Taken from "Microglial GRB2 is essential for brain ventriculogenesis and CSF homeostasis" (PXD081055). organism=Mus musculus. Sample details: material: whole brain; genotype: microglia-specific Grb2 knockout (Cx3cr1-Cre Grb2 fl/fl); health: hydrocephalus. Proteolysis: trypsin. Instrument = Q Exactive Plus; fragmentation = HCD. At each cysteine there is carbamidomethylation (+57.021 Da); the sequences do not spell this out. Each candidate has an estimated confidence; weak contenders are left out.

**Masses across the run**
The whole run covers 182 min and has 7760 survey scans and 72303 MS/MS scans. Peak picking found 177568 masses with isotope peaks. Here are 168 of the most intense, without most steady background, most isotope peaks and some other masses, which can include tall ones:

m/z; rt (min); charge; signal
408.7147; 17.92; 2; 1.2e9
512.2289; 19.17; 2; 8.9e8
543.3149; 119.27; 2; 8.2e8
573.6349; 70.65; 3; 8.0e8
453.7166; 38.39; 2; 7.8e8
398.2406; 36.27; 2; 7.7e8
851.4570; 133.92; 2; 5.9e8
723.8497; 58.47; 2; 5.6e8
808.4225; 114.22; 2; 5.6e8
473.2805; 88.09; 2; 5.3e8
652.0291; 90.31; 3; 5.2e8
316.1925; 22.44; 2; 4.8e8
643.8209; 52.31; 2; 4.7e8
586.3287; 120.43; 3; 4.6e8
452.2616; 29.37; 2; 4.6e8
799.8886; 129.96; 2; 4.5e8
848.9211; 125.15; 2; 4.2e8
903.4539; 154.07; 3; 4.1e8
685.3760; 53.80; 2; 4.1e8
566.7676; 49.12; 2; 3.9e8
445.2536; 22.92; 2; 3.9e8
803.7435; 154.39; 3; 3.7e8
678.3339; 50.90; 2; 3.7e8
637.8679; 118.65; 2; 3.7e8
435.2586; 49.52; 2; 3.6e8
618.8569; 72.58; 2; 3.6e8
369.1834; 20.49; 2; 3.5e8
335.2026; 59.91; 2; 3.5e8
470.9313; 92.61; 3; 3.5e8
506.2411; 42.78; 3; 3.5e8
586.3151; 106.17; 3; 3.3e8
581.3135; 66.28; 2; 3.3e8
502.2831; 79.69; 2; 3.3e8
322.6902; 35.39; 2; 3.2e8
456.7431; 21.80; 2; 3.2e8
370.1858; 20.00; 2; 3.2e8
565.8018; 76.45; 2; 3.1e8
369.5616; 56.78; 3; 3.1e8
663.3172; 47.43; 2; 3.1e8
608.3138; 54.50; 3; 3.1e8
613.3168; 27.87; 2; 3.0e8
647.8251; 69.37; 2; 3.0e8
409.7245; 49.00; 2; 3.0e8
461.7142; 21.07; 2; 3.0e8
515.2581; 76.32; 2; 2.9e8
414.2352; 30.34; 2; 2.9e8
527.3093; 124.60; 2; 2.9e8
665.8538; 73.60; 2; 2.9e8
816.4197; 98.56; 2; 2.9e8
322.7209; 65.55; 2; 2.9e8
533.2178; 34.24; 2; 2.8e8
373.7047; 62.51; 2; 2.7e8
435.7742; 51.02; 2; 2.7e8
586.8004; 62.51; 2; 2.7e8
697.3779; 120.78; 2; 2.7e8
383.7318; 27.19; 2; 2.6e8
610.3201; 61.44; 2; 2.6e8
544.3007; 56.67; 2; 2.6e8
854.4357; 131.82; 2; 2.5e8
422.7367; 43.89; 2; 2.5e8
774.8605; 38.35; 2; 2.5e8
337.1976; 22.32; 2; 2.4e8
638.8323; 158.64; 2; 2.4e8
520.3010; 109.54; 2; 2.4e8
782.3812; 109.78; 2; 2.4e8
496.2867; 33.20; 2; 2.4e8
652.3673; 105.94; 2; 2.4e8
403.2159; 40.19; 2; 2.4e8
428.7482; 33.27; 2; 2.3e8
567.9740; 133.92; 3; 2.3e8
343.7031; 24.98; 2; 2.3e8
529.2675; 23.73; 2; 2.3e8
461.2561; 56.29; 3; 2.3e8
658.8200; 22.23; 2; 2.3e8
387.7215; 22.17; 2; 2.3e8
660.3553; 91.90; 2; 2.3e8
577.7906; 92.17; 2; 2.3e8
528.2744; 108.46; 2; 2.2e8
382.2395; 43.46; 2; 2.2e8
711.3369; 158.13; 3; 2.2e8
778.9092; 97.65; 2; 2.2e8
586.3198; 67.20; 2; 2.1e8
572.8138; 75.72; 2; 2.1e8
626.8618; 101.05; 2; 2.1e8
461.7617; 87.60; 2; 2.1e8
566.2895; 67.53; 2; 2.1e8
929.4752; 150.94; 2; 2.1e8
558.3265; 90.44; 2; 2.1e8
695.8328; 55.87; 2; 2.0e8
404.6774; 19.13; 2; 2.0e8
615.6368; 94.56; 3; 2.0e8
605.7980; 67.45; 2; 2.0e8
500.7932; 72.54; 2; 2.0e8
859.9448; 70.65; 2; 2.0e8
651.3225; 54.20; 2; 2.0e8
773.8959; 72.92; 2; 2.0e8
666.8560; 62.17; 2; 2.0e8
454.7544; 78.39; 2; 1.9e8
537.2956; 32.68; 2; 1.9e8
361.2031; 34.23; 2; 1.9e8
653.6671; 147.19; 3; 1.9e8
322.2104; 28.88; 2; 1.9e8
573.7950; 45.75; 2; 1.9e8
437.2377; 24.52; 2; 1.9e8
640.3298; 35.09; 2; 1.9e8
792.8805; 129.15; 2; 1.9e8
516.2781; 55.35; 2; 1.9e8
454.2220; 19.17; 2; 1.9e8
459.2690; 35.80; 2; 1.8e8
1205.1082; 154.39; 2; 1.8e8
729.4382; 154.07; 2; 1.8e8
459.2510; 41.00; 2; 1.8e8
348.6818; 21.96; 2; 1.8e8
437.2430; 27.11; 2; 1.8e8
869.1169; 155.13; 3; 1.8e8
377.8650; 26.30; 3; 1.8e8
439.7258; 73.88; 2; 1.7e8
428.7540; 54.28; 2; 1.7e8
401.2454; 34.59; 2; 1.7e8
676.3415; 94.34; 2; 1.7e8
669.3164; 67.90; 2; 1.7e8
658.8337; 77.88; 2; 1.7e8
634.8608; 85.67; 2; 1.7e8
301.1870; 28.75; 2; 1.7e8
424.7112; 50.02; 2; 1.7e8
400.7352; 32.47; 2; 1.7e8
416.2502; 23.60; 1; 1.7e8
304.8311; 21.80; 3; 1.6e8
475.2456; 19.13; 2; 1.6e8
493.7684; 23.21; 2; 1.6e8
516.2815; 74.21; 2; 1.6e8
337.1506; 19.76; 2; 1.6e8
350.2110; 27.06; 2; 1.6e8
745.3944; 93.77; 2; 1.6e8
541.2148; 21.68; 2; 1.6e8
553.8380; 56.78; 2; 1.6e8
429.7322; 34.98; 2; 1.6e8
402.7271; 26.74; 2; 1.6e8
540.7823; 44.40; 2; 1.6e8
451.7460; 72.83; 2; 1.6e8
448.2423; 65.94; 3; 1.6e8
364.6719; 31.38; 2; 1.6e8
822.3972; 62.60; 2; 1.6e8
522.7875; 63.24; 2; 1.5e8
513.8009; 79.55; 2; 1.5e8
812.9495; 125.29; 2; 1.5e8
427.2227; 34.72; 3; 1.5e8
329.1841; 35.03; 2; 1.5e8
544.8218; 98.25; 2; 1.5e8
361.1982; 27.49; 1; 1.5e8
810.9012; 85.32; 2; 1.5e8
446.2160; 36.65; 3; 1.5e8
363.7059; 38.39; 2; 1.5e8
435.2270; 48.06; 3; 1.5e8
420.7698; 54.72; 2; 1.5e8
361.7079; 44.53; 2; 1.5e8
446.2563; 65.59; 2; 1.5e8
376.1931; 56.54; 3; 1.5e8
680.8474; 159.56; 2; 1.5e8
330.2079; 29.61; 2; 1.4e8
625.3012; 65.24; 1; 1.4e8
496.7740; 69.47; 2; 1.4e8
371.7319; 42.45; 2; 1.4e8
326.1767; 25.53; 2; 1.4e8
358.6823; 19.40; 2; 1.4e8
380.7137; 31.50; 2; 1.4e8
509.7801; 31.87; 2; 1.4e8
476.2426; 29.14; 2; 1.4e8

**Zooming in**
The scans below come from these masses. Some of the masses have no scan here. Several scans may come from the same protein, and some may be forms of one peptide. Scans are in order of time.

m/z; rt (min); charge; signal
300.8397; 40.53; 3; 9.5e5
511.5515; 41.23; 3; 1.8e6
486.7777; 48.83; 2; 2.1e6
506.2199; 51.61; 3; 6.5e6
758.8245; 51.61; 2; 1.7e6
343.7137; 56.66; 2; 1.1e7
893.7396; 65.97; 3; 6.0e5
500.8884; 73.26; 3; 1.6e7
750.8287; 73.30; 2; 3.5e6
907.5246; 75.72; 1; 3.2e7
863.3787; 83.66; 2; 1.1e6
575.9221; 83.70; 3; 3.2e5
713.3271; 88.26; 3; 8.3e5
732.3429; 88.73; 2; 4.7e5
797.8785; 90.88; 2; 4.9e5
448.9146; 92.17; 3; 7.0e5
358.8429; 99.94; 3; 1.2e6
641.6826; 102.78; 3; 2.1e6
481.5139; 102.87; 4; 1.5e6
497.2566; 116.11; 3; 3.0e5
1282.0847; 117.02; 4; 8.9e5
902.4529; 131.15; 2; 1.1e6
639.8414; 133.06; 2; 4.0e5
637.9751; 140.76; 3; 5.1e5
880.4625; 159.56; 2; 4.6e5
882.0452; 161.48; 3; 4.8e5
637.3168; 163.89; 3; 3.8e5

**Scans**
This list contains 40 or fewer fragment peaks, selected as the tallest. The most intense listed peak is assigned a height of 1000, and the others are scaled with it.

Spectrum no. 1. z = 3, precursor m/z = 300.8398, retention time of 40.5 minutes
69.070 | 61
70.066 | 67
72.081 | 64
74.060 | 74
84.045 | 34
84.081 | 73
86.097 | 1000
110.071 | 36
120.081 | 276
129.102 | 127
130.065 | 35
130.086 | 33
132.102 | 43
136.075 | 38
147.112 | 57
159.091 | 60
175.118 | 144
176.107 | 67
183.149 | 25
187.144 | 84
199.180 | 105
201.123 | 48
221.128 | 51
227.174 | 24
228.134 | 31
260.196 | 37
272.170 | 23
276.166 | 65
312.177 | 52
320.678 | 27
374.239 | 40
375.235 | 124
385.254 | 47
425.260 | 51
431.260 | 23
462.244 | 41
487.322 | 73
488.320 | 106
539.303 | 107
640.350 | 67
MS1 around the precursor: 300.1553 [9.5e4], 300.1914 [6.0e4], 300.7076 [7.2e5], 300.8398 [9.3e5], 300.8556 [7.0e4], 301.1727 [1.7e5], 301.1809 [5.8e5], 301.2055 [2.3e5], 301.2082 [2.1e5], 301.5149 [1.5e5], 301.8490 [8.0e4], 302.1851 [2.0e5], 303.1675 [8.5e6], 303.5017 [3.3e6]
Peak annotations: y1 +R 175.118, y2 +H 312.177, y3 +L 425.260, y4 +N 539.303, y5 +T 640.350, y5++ 320.678, int NL 228.134, imm T 74.060, imm L/I 86.097, imm H 110.071, imm F 120.081
Sequence: IFTNLHR
How sure: 0.99
Protein: Phosphatidylinositol transfer protein beta isoform (Pitpnb, P53811)

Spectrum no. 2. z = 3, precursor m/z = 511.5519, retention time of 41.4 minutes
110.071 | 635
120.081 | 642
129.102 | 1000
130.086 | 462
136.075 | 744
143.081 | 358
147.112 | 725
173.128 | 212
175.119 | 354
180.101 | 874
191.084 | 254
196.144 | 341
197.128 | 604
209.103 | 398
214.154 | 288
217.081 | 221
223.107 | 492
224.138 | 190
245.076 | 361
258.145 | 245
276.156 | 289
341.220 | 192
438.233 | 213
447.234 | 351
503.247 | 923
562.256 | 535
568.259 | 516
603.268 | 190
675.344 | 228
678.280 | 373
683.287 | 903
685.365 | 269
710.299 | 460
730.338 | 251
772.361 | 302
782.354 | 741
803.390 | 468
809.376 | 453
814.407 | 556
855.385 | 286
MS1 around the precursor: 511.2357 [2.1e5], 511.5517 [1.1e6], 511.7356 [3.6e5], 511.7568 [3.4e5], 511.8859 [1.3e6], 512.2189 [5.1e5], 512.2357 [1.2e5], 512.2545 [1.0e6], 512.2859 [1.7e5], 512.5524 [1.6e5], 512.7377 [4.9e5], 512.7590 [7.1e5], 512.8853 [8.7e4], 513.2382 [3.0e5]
Peak annotations: y1 +K 147.112, y1-H2O 129.102, y1-NH3 130.086, y7-CH4SO 855.385, b2-CH4SO 197.128, imm H 110.071, imm F 120.081, imm Y 136.075
Sequence: LM[Oxidation]ESHGFEEYM[Oxidation]K
How sure: 0.60
Alternative assignments: none of these (0.40)
Protein: Fatty acid-binding protein 5 (Fabp5, Q05816), if the peptide is right

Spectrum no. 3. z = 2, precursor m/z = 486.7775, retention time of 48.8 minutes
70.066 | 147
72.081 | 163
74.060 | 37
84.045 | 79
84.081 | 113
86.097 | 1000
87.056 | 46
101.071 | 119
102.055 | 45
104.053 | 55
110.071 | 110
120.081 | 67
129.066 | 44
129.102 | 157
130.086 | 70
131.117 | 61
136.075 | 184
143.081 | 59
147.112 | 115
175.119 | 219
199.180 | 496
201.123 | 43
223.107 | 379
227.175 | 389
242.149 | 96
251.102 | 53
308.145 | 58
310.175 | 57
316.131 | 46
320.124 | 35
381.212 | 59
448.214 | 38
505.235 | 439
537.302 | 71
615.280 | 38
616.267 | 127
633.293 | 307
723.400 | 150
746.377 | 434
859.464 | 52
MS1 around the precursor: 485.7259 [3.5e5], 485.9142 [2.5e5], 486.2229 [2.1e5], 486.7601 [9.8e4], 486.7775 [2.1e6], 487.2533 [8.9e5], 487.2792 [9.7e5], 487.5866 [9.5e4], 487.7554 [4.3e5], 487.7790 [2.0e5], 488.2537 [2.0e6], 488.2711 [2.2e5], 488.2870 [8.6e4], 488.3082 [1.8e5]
Peak annotations: y1 +R 175.119, y4 +NTD 505.235, y5 +Q 633.293, y6 +L 746.377, y7 +L 859.464, b2 +LL 227.175, y5-H2O 615.280, y5-NH3 616.267, y5-H2O++ 308.145, a2 199.180, int LQ 242.149, imm T 74.060, imm Q-NH3 84.045, imm L/I 86.097, imm N 87.056, imm Q 101.071
Sequence: LLLQNTDR
How sure: 0.99
Protein: Inter-alpha-trypsin inhibitor heavy chain H4 (ITIH4, Q3T052, Bos taurus), a common contaminant

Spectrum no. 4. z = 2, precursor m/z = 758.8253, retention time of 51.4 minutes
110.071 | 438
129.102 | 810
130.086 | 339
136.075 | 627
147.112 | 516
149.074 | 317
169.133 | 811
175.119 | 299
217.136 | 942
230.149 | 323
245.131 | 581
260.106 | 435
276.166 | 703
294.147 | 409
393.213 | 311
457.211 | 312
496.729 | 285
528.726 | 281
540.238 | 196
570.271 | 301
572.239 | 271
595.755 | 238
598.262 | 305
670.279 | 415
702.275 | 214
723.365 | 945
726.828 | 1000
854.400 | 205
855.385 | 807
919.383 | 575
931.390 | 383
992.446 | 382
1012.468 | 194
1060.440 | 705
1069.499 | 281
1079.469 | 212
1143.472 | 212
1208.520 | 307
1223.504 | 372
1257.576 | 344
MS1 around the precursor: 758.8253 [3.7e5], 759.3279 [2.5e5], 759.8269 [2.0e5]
Peak annotations: y1 +K 147.112, y2 +M[Oxidation] 294.147, y3 +Y 457.211, y7 919.383, y8++ +H 528.726, y9 +S 1143.472, y9++ 572.239, y11++ +ME 702.275, b2 +LM 245.131, b5 +ESH 598.262, b8 +GFE 931.390, b9 +E 1060.440, b10 +Y 1223.504, y1-H2O 129.102, y1-NH3 130.086, y2-CH4SO 230.149, y3-CH4SO 393.213, y7-CH4SO 855.385, y8-CH4SO 992.446, y8-CH4SO++ 496.729, y9-CH4SO 1079.469, y9-CH4SO++ 540.238, y10-CH4SO 1208.520, y11-CH4SO++ 670.279, a2 217.136, a5 570.271, prec-CH4SO++ 726.828, imm H 110.071, imm Y 136.075
Sequence: LMESHGFEEYM[Oxidation]K
How sure: 0.99
Protein: Fatty acid-binding protein 5 (Fabp5, Q05816)

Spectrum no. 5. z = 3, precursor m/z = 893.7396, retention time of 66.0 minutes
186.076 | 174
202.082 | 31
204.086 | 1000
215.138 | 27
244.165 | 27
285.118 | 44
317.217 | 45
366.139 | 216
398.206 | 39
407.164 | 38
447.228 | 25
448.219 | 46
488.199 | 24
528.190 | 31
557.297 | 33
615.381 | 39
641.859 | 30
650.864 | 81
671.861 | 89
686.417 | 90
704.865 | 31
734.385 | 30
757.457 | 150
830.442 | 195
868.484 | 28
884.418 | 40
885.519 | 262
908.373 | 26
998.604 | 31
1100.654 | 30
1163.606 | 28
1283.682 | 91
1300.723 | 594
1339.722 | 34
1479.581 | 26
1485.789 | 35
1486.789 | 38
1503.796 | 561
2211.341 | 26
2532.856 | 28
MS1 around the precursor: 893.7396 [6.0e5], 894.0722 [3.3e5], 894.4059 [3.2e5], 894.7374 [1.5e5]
Peak annotations: y3 +GLK 317.217, y6 +NLA 615.381, y7 +A 686.417, y8 +A 757.457, y9 +Q 885.519, y10 +I 998.604, b2 +NS 202.082, y9-NH3 868.484, b3-H2O 285.118, b4-H2O 398.206, HexNAc-H2O 186.076, HexNAc 204.086, HexHexNAc 366.139, Hex2HexNAc 528.190, Y0++ 650.864, Y0 1300.723, Y1 1503.796, int TI 215.138
Sequence: N[Glycan:HexNAc2Hex6]STIQAANLAGLK
How sure: 0.90
Protein: Heat shock 70 kDa protein 13 (Hspa13, Q8BM72)

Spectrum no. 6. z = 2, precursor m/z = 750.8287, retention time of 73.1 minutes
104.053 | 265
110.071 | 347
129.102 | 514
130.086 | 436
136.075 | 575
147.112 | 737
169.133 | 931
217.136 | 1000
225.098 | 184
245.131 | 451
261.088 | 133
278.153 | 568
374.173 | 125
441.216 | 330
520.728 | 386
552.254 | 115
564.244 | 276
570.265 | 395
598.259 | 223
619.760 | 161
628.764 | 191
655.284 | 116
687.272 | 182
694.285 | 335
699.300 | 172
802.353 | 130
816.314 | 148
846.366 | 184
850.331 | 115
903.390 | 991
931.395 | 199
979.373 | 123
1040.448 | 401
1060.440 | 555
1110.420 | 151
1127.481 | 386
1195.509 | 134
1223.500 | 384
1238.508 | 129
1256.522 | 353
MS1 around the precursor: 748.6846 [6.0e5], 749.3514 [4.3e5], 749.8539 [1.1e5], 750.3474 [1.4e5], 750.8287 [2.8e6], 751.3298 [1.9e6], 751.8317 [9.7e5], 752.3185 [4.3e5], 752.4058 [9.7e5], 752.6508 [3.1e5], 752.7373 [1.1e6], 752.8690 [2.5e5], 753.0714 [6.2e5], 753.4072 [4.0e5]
Relative to scan 4, this peptide measures about 15.99 Da lighter. Recurring here: scan 4's b2, b5, b8, b9, b10 and y1. Moved by the same mass, divided by the ion's charge: that scan's y2 to 278.153, y3 to 441.216, y7 to 903.390, y8++ to 520.728, y9 to 1127.481.
Peak annotations: y1 +K 147.112, y2 +M 278.153, y3 +Y 441.216, y5 +EE 699.300, y6 +F 846.366, y7 +G 903.390, y8 +H 1040.448, y8++ 520.728, y9 +S 1127.481, y9++ 564.244, y10 +E 1256.522, y10++ 628.764, y11++ +M 694.285, b2 +LM 245.131, b3 +E 374.173, b5 +SH 598.259, b6 +G 655.284, b7 +F 802.353, b8 +E 931.395, b9 +E 1060.440, b10 +Y 1223.500, y1-H2O 129.102, y1-NH3 130.086, y10-H2O 1238.508, y10-H2O++ 619.760, a2 217.136, a5 570.265, a10 1195.509, int SH 225.098, int ME 261.088, imm M 104.053, imm H 110.071, imm Y 136.075
Sequence: LMESHGFEEYMK
How sure: 0.99
Protein: Fatty acid-binding protein 5 (Fabp5, Q05816)

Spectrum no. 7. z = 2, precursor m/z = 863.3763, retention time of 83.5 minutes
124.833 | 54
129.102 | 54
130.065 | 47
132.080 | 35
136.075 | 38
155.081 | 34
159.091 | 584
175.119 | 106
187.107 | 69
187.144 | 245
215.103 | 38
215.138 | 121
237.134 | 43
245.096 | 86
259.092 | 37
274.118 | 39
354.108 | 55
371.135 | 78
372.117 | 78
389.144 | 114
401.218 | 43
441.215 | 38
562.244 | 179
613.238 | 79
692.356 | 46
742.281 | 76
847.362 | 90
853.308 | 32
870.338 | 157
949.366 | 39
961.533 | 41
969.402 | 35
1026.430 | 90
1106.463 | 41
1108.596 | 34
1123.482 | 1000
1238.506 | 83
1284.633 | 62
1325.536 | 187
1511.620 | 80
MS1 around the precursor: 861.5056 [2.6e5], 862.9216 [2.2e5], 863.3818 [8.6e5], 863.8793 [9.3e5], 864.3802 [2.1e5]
Peak annotations: y1 +R 175.119, y4 +CYD 613.238, y5 +E 742.281, y6 +Q 870.338, y7 +V 969.402, y8 +G 1026.430, y9 +P 1123.482, y9++ 562.244, y10 +D 1238.506, y11 +S 1325.536, y12 +W 1511.620, b2 +TL 215.138, b3 +W 401.218, y6-NH3 853.308, y9-NH3 1106.463, a2 187.144, int PG 155.081, int WS 274.118, int WSD-H2O 371.135, int WSD 389.144, imm Y 136.075, imm W 159.091
Sequence: TLWSDPGVQECYDR
How sure: 0.90
Protein: Guanine nucleotide-binding protein subunit alpha-11 (Gna11, P21278)

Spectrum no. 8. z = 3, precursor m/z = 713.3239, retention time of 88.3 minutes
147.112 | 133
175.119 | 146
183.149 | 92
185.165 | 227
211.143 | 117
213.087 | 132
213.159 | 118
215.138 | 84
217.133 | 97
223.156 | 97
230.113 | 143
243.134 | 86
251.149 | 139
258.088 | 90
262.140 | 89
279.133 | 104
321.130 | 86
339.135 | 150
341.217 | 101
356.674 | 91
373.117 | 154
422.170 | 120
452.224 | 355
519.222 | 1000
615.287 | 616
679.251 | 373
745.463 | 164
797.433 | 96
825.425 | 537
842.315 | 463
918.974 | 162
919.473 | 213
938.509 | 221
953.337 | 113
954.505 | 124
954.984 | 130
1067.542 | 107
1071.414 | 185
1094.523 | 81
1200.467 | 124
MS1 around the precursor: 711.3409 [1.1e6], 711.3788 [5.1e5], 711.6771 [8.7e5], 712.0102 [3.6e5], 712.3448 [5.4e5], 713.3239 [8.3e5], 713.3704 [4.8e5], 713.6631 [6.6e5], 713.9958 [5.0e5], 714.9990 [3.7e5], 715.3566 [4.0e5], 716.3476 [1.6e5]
Peak annotations: y1 +K 147.112, y2 +D 262.140, y3 +C 422.170, y4 +P 519.222, y5 +C 679.251, y6 +Y 842.315, y8 +TQ 1071.414, y9 +E 1200.467, b3 +NSH 339.135, b4 +L 452.224, b5 +Y 615.287, b6++ +P 356.674, b7 +L 825.425, b8 +I 938.509, b9 +E 1067.542, y7-NH3 953.337, b3-H2O 321.130, a7 797.433, int PL-CO 183.149, int PL 211.143, int IE-CO 215.138, int HL-CO 223.156, int TQ 230.113, int IE 243.134, int HL 251.149, int CP 258.088, int PCD 373.117
Sequence: NSHLYPLIETQYCPCDK
How sure: 0.90
Protein: Thrombospondin type-1 domain-containing protein 7A (Thsd7a, Q69ZU6)

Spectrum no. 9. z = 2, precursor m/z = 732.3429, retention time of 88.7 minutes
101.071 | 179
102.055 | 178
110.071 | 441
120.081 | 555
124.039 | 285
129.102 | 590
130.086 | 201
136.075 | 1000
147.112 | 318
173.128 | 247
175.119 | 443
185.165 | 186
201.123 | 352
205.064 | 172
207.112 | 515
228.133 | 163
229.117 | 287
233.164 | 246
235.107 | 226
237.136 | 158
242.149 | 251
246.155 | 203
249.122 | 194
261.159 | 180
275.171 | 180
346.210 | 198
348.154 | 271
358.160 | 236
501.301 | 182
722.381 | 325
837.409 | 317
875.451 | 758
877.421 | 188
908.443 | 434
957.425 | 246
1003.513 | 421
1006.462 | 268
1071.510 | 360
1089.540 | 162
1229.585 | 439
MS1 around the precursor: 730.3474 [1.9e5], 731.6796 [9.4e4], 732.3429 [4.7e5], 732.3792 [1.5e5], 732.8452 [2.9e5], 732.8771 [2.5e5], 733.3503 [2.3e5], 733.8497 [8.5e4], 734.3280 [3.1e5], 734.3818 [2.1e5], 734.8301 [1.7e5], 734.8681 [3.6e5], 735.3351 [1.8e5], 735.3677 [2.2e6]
Peak annotations: y1 +R 175.119, y2 +A 246.155, y6 722.381, y7 +D 837.409, y8 +A 908.443, y9 +Y 1071.510, y11 +GT 1229.585, b2 +AY 235.107, a2 207.112, imm E 102.055, imm Y 136.075
Sequence: AYGTYADYLAEAR
How sure: 0.99
Protein: COP9 signalosome complex subunit 7a (Cops7a, Q9CZ04)

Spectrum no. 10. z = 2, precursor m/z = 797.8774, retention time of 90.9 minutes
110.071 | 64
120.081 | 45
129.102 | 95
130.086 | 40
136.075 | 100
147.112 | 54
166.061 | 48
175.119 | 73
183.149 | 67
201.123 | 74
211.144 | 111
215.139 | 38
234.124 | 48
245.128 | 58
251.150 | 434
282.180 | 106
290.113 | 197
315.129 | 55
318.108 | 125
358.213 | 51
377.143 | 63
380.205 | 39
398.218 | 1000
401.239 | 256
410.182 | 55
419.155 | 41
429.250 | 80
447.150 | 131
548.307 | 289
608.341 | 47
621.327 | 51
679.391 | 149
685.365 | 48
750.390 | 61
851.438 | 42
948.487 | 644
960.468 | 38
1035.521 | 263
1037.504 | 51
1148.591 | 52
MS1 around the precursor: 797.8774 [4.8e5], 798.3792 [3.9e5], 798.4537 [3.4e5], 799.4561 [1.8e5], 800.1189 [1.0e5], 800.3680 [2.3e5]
Peak annotations: y1 +R 175.119, y7 750.390, y8 +T 851.438, y9 +P 948.487, y10 +S 1035.521, y11 +L 1148.591, b3 +N[Ammonia-loss]GY 318.108, b4 +E 447.150, a3 290.113, a4 419.155, imm F 120.081, imm Y 136.075
Sequence: N[Ammonia-loss]GYELSPTAAANFTR
How sure: 0.70
Alternative assignments: none of these (0.30)
Protein: Proteasome subunit beta type-2 (Psmb2, Q9R1P3), if the peptide is right

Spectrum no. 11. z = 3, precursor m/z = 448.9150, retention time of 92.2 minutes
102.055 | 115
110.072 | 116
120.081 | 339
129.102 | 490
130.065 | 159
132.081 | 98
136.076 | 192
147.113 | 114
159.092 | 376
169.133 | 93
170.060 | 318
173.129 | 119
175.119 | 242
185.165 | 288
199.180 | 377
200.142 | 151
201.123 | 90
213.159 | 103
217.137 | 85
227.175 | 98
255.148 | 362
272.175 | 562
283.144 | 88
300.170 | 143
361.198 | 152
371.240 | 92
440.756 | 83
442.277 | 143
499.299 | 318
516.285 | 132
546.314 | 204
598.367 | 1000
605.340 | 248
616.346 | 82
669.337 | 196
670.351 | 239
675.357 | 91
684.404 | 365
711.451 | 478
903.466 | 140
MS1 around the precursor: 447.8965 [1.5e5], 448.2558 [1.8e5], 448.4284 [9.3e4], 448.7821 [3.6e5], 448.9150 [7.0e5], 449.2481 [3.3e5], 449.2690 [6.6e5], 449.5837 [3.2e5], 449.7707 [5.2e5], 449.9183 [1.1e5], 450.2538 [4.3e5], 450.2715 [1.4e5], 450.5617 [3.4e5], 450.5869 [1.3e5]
Peak annotations: y1 +R 175.119, y2 +W 361.198, y4 +GK 546.314, y5 +E 675.357, y7 +DL 903.466, y8++ +K 516.285, y10++ +SL 616.346, imm E 102.055, imm W 159.092
Sequence: [Acetyl]-ASLKDLEGKWR
How sure: 0.99
Protein: Fatty acid-binding protein 5 (Fabp5, Q05816)
Further peaks fit a co-eluting peptide: WLVQVPR (2+, m/z 449.27): b2 300.170, y3 371.240, y4 499.299, y5 598.367, y6 711.451

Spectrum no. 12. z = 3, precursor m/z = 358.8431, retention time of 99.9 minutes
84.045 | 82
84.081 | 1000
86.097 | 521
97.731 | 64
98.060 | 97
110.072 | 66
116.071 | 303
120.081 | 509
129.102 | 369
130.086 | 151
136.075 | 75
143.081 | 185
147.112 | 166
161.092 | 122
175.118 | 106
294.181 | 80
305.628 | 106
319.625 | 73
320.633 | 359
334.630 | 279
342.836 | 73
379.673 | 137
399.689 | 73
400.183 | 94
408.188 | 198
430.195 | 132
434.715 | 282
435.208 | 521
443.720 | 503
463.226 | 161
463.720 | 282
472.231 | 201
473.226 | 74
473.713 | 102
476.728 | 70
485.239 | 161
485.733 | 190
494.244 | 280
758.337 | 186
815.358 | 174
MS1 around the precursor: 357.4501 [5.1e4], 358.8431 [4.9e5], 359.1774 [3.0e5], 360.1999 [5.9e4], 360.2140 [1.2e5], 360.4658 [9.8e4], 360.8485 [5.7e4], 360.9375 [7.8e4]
Peak annotations: y1 +K 147.112, y6 758.337, y6++ 379.673, y7++ +K 443.720, b6++ 334.630, y1-H2O 129.102, y1-NH3 130.086, y7-H2O++ 434.715, y7-NH3++ 435.208, a2 161.092, imm K-NH3 84.081, imm L/I 86.097, imm F 120.081
Sequence: TSKPDTFIK + a calcium ion in place of two protons (+37.947 Da) (site open)
How sure: 0.90
Protein: Androglobin (Adgb, G3UZ78)

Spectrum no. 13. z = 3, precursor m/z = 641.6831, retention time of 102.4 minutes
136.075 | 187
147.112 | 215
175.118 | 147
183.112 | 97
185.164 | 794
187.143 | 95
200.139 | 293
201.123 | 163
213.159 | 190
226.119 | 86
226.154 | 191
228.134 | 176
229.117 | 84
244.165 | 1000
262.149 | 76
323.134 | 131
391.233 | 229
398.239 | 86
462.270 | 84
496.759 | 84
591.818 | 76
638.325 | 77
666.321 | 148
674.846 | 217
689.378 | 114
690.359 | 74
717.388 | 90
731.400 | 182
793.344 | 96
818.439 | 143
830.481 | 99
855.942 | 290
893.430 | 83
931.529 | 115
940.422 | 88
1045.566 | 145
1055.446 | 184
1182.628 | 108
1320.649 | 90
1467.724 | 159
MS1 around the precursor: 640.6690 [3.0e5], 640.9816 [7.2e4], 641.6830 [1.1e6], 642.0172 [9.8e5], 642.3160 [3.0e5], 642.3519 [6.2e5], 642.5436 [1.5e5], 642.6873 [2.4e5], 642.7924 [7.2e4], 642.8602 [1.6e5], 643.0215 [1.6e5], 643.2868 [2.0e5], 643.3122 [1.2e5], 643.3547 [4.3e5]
Peak annotations: y1 +K 147.112, y2 +P 244.165, y3 +F 391.233, y4 +A 462.270, y7 +ENI 818.439, y8 +L 931.529, y9 +N 1045.566, y10 +H 1182.628, y10++ 591.818, y15++ 855.942, b2 +VI 213.159, b9++ 496.759, b12++ +LEN 674.846, y2-H2O 226.154, a2 185.164, int NL-CO 200.139, int ID-CO 201.123, int NL 228.134, int ID 229.117
Sequence: VIDKDGIHNLENIAFPK
How sure: 0.99
Protein: Proteasome subunit beta type-2 (Psmb2, Q9R1P3)

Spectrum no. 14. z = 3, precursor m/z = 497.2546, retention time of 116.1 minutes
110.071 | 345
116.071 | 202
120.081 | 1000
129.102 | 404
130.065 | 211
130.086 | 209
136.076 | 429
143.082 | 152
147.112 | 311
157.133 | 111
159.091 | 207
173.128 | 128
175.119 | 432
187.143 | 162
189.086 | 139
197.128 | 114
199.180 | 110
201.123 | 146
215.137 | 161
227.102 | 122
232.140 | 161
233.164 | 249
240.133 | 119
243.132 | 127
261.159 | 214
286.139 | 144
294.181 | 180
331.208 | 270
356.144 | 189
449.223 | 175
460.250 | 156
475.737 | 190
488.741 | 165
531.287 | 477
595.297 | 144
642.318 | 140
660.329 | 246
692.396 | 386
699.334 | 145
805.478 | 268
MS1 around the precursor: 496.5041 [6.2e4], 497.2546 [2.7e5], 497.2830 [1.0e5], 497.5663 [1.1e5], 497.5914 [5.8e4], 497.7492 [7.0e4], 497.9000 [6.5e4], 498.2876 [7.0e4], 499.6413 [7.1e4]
Peak annotations: y1 +R 175.119, y2 +G 232.140, y3 +V 331.208, y4 +E 460.250, y5 +A 531.287, y6 +E 660.329, b2 +IF 261.159, y6-H2O 642.318, b6-H2O 699.334, a2 233.164, int EVG 286.139, int PEE 356.144, imm F 120.081
Sequence: IFTPEELEAEVGR
How sure: 0.99
Protein: Heat shock 70 kDa protein 13 (Hspa13, Q8BM72)

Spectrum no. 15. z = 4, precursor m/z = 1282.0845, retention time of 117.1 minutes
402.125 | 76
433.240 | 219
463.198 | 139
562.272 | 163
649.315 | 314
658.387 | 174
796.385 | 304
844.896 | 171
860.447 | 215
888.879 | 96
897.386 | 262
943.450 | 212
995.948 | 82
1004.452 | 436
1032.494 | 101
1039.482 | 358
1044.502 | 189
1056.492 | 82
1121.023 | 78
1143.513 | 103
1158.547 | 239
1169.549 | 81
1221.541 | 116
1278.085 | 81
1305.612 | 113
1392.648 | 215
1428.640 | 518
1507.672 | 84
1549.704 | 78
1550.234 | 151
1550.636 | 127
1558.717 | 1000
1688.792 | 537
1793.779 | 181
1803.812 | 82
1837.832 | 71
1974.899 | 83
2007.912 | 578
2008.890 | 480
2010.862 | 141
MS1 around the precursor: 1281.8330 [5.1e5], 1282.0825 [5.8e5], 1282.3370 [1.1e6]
Peak annotations: none made
Sequence: no confident match

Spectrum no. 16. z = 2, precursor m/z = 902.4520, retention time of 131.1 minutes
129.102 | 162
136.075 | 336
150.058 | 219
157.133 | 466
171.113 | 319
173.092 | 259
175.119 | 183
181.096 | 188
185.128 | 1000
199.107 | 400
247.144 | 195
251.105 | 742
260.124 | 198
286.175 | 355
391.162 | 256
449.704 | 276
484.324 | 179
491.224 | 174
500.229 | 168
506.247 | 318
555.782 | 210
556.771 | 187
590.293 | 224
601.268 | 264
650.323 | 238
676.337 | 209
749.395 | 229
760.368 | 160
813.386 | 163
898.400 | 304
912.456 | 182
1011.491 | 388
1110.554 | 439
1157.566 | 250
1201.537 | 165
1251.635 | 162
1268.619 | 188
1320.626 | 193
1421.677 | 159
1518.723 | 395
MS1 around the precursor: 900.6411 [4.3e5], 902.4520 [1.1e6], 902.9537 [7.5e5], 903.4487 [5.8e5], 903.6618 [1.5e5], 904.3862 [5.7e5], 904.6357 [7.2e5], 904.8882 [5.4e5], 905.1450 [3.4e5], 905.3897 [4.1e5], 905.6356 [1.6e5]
Peak annotations: y1 +M 150.058, y2 +T 251.105, y11 1157.566, y12 +Y 1320.626, y13 +T 1421.677, y14 +P 1518.723, b2 +LA 185.128, b3 +T 286.175, y4-H2O 391.162, a2 157.133, int SAT 260.124, imm Y 136.075
Sequence: LATPTYGDLNHLVSATM
How sure: 0.90
Protein: Tubulin beta-3 chain (Tubb3, Q9ERD7)

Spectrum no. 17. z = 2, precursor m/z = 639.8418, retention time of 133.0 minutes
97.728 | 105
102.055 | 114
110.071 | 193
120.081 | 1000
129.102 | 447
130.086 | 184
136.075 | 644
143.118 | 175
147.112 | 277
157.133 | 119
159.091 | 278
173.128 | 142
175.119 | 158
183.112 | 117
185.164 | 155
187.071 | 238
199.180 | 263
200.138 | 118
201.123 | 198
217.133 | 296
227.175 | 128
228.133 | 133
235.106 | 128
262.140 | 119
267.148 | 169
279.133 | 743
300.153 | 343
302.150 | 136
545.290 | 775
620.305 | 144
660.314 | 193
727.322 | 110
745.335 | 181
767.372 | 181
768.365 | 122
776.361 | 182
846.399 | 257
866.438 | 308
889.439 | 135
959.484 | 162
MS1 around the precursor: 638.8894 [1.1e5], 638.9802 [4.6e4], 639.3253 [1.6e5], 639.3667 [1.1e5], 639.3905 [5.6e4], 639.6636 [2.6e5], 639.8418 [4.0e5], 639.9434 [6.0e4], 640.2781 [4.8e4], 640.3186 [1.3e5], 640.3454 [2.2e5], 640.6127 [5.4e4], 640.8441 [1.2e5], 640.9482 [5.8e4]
Peak annotations: y1 +K 147.112, y2 +D 262.140, y6 620.305, y7 +F 767.372, y8 +V 866.438, b2 +GE 187.071, b3 +L 300.153, y1-H2O 129.102, y1-NH3 130.086, int GGL 228.133, int GLM 302.150, imm E 102.055, imm F 120.081
Sequence: GELIVFGGLMDK
How sure: 0.99
Protein: F-box only protein 42 (Fbxo42, Q6PDJ6)

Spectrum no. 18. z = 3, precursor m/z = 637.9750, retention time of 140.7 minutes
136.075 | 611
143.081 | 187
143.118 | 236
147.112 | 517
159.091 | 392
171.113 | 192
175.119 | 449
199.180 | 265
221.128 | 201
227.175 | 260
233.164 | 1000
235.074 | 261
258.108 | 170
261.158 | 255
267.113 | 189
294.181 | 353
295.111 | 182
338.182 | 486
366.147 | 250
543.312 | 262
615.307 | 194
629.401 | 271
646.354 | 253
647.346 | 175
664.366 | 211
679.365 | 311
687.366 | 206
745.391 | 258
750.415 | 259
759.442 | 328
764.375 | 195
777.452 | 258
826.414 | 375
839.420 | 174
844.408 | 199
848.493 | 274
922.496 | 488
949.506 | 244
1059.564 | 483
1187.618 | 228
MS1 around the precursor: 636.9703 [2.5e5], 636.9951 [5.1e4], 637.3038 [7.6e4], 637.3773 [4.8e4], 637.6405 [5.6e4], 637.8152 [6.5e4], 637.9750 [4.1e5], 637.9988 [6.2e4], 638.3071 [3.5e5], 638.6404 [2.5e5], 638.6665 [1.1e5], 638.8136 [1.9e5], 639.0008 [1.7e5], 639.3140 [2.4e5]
Peak annotations: none made
Sequence: none found

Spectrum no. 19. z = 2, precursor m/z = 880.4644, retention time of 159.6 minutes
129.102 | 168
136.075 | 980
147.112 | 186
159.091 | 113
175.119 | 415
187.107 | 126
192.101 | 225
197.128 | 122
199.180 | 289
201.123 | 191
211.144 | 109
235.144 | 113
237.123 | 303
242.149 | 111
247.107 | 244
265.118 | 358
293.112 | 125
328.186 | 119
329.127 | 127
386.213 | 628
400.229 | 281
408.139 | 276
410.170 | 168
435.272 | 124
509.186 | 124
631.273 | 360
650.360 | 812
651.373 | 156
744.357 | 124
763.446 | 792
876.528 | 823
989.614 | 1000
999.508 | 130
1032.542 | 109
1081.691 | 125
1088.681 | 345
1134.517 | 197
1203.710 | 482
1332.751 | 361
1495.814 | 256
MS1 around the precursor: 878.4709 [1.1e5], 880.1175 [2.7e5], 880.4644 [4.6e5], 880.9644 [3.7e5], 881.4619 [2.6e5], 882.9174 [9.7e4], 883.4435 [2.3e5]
Peak annotations: y1 +R 175.119, y3 +FI 435.272, y5 +SQ 650.360, y6 +L 763.446, y7 +L 876.528, y8 +L 989.614, y9 +V 1088.681, y10 +D 1203.710, y11 +E 1332.751, y12 +Y 1495.814, b2 +YT 265.118, b2-H2O 247.107, b3-H2O 410.170, a2 237.123, int LS 201.123, int YE 293.112, int DVL 328.186, int YED 408.139, int TYED 509.186, imm Y 136.075
Sequence: YTYEDVLLLSQFIR
How sure: 0.99
Protein: Large ribosomal subunit protein mL66 (Mrps18a, Q99N85)

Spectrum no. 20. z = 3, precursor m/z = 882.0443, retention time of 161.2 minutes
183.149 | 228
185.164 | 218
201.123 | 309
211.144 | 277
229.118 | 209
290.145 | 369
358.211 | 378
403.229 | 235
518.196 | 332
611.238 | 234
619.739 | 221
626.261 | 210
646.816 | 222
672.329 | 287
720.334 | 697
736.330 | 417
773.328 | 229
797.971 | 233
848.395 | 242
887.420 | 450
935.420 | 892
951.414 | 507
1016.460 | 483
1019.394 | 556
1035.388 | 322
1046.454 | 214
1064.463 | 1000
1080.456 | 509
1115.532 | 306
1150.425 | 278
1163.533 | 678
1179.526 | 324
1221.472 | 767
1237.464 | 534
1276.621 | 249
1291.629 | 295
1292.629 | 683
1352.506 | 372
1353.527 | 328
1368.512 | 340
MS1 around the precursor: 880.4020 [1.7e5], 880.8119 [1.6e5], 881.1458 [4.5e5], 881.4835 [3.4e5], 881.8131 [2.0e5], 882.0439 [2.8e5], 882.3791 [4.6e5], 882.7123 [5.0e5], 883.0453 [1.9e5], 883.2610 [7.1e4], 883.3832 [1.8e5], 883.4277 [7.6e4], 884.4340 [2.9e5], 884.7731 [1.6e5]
Peak annotations: y2 +DR 290.145, y3 +I 403.229, y6 +GEM 720.334, y7 +Q 848.395, y8 +S 935.420, y9 +E 1064.463, y10 +V 1163.533, y11 +L 1276.621, b5 626.261, b6 +F 773.328, b8 +MD 1019.394, b9 +M 1150.425, b10 +A 1221.472, b10++ 611.238, b11 +M[Oxidation] 1368.512, y9-H2O 1046.454, int VE-CO 201.123, int VE 229.118
Sequence: ELHDMFMDMAM[Oxidation]LVESQGEMIDR
How sure: 0.90
Protein: Syntaxin-1A (Stx1a, O35526)

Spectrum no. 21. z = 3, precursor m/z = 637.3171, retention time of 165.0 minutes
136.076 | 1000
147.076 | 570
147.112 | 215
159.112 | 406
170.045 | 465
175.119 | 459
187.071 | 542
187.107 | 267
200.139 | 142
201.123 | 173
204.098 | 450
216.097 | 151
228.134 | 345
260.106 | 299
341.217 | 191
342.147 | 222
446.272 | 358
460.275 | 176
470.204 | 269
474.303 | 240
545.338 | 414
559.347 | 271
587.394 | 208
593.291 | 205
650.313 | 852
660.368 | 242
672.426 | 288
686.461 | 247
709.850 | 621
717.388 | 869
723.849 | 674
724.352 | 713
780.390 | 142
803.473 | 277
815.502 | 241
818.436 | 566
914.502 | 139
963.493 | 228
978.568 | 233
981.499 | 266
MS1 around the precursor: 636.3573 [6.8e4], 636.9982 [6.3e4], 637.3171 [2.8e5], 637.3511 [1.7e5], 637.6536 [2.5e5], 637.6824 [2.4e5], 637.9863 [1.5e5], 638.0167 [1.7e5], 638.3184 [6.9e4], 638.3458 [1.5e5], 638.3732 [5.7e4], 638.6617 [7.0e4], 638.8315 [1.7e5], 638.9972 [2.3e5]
Peak annotations: y1 +Q 147.076, y2 +G 204.098, b3 +SGA 216.097, b11++ 593.291, b12++ +N 650.313, b13++ +F 723.849, b14++ +I 780.390, y2-NH3 187.071, b13++ isotope 724.352
Sequence: SGAFGHLFRPDNFIFGQ
How sure: 0.90
Protein: Tubulin beta-3 chain (Tubb3, Q9ERD7)

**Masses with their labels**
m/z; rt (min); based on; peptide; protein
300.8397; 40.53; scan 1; IFTNLHR; Pitpnb
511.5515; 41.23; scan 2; LM[Oxidation]ESHGFEEYM[Oxidation]K (uncertain); Fabp5, if the peptide is right
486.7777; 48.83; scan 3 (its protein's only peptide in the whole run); LLLQNTDR; ITIH4 of Bos taurus, a contaminant (rests on one peptide)
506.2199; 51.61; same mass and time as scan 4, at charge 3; LMESHGFEEYM[Oxidation]K; Fabp5
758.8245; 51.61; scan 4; LMESHGFEEYM[Oxidation]K; Fabp5
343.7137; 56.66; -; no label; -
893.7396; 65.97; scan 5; N[Glycan:HexNAc2Hex6]STIQAANLAGLK; Hspa13
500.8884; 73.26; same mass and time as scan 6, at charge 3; LMESHGFEEYMK; Fabp5
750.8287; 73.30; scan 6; LMESHGFEEYMK; Fabp5
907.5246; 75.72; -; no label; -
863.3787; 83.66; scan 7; TLWSDPGVQECYDR; Gna11
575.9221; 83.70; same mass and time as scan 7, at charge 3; TLWSDPGVQECYDR; Gna11
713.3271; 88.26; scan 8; NSHLYPLIETQYCPCDK; Thsd7a
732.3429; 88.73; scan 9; AYGTYADYLAEAR; Cops7a
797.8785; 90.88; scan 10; N[Ammonia-loss]GYELSPTAAANFTR (uncertain); Psmb2, if the peptide is right
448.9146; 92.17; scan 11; [Acetyl]-ASLKDLEGKWR; Fabp5
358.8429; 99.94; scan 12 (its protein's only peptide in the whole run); TSKPDTFIK and a calcium ion in place of two protons (+37.947 Da), position not fixed by the fragments; Adgb (rests on one peptide)
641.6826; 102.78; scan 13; VIDKDGIHNLENIAFPK; Psmb2
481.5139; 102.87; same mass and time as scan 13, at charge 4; VIDKDGIHNLENIAFPK; Psmb2
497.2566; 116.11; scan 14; IFTPEELEAEVGR; Hspa13
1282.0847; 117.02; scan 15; no label; -
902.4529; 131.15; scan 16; LATPTYGDLNHLVSATM; Tubb3
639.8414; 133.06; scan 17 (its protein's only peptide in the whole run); GELIVFGGLMDK; Fbxo42 (rests on one peptide)
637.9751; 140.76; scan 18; no label; -
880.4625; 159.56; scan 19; YTYEDVLLLSQFIR; Mrps18a
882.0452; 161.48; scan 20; ELHDMFMDMAM[Oxidation]LVESQGEMIDR; Stx1a
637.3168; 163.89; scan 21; SGAFGHLFRPDNFIFGQ; Tubb3

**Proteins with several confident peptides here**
- Scans 4, 6 and 11: 2 peptides of Fatty acid-binding protein 5 (Fabp5, Q05816). These scans cover residues 2-24 of its 135 residues. Scan 2 may belong here too.
- Scans 5 and 14: 2 peptides of Heat shock 70 kDa protein 13 (Hspa13, Q8BM72). These scans cover residues 106-118 and 184-196 of its 471 residues.
- Scans 16 and 21: 2 peptides of Tubulin beta-3 chain (Tubb3, Q9ERD7). These scans cover residues 78-94 and 217-233 of its 450 residues.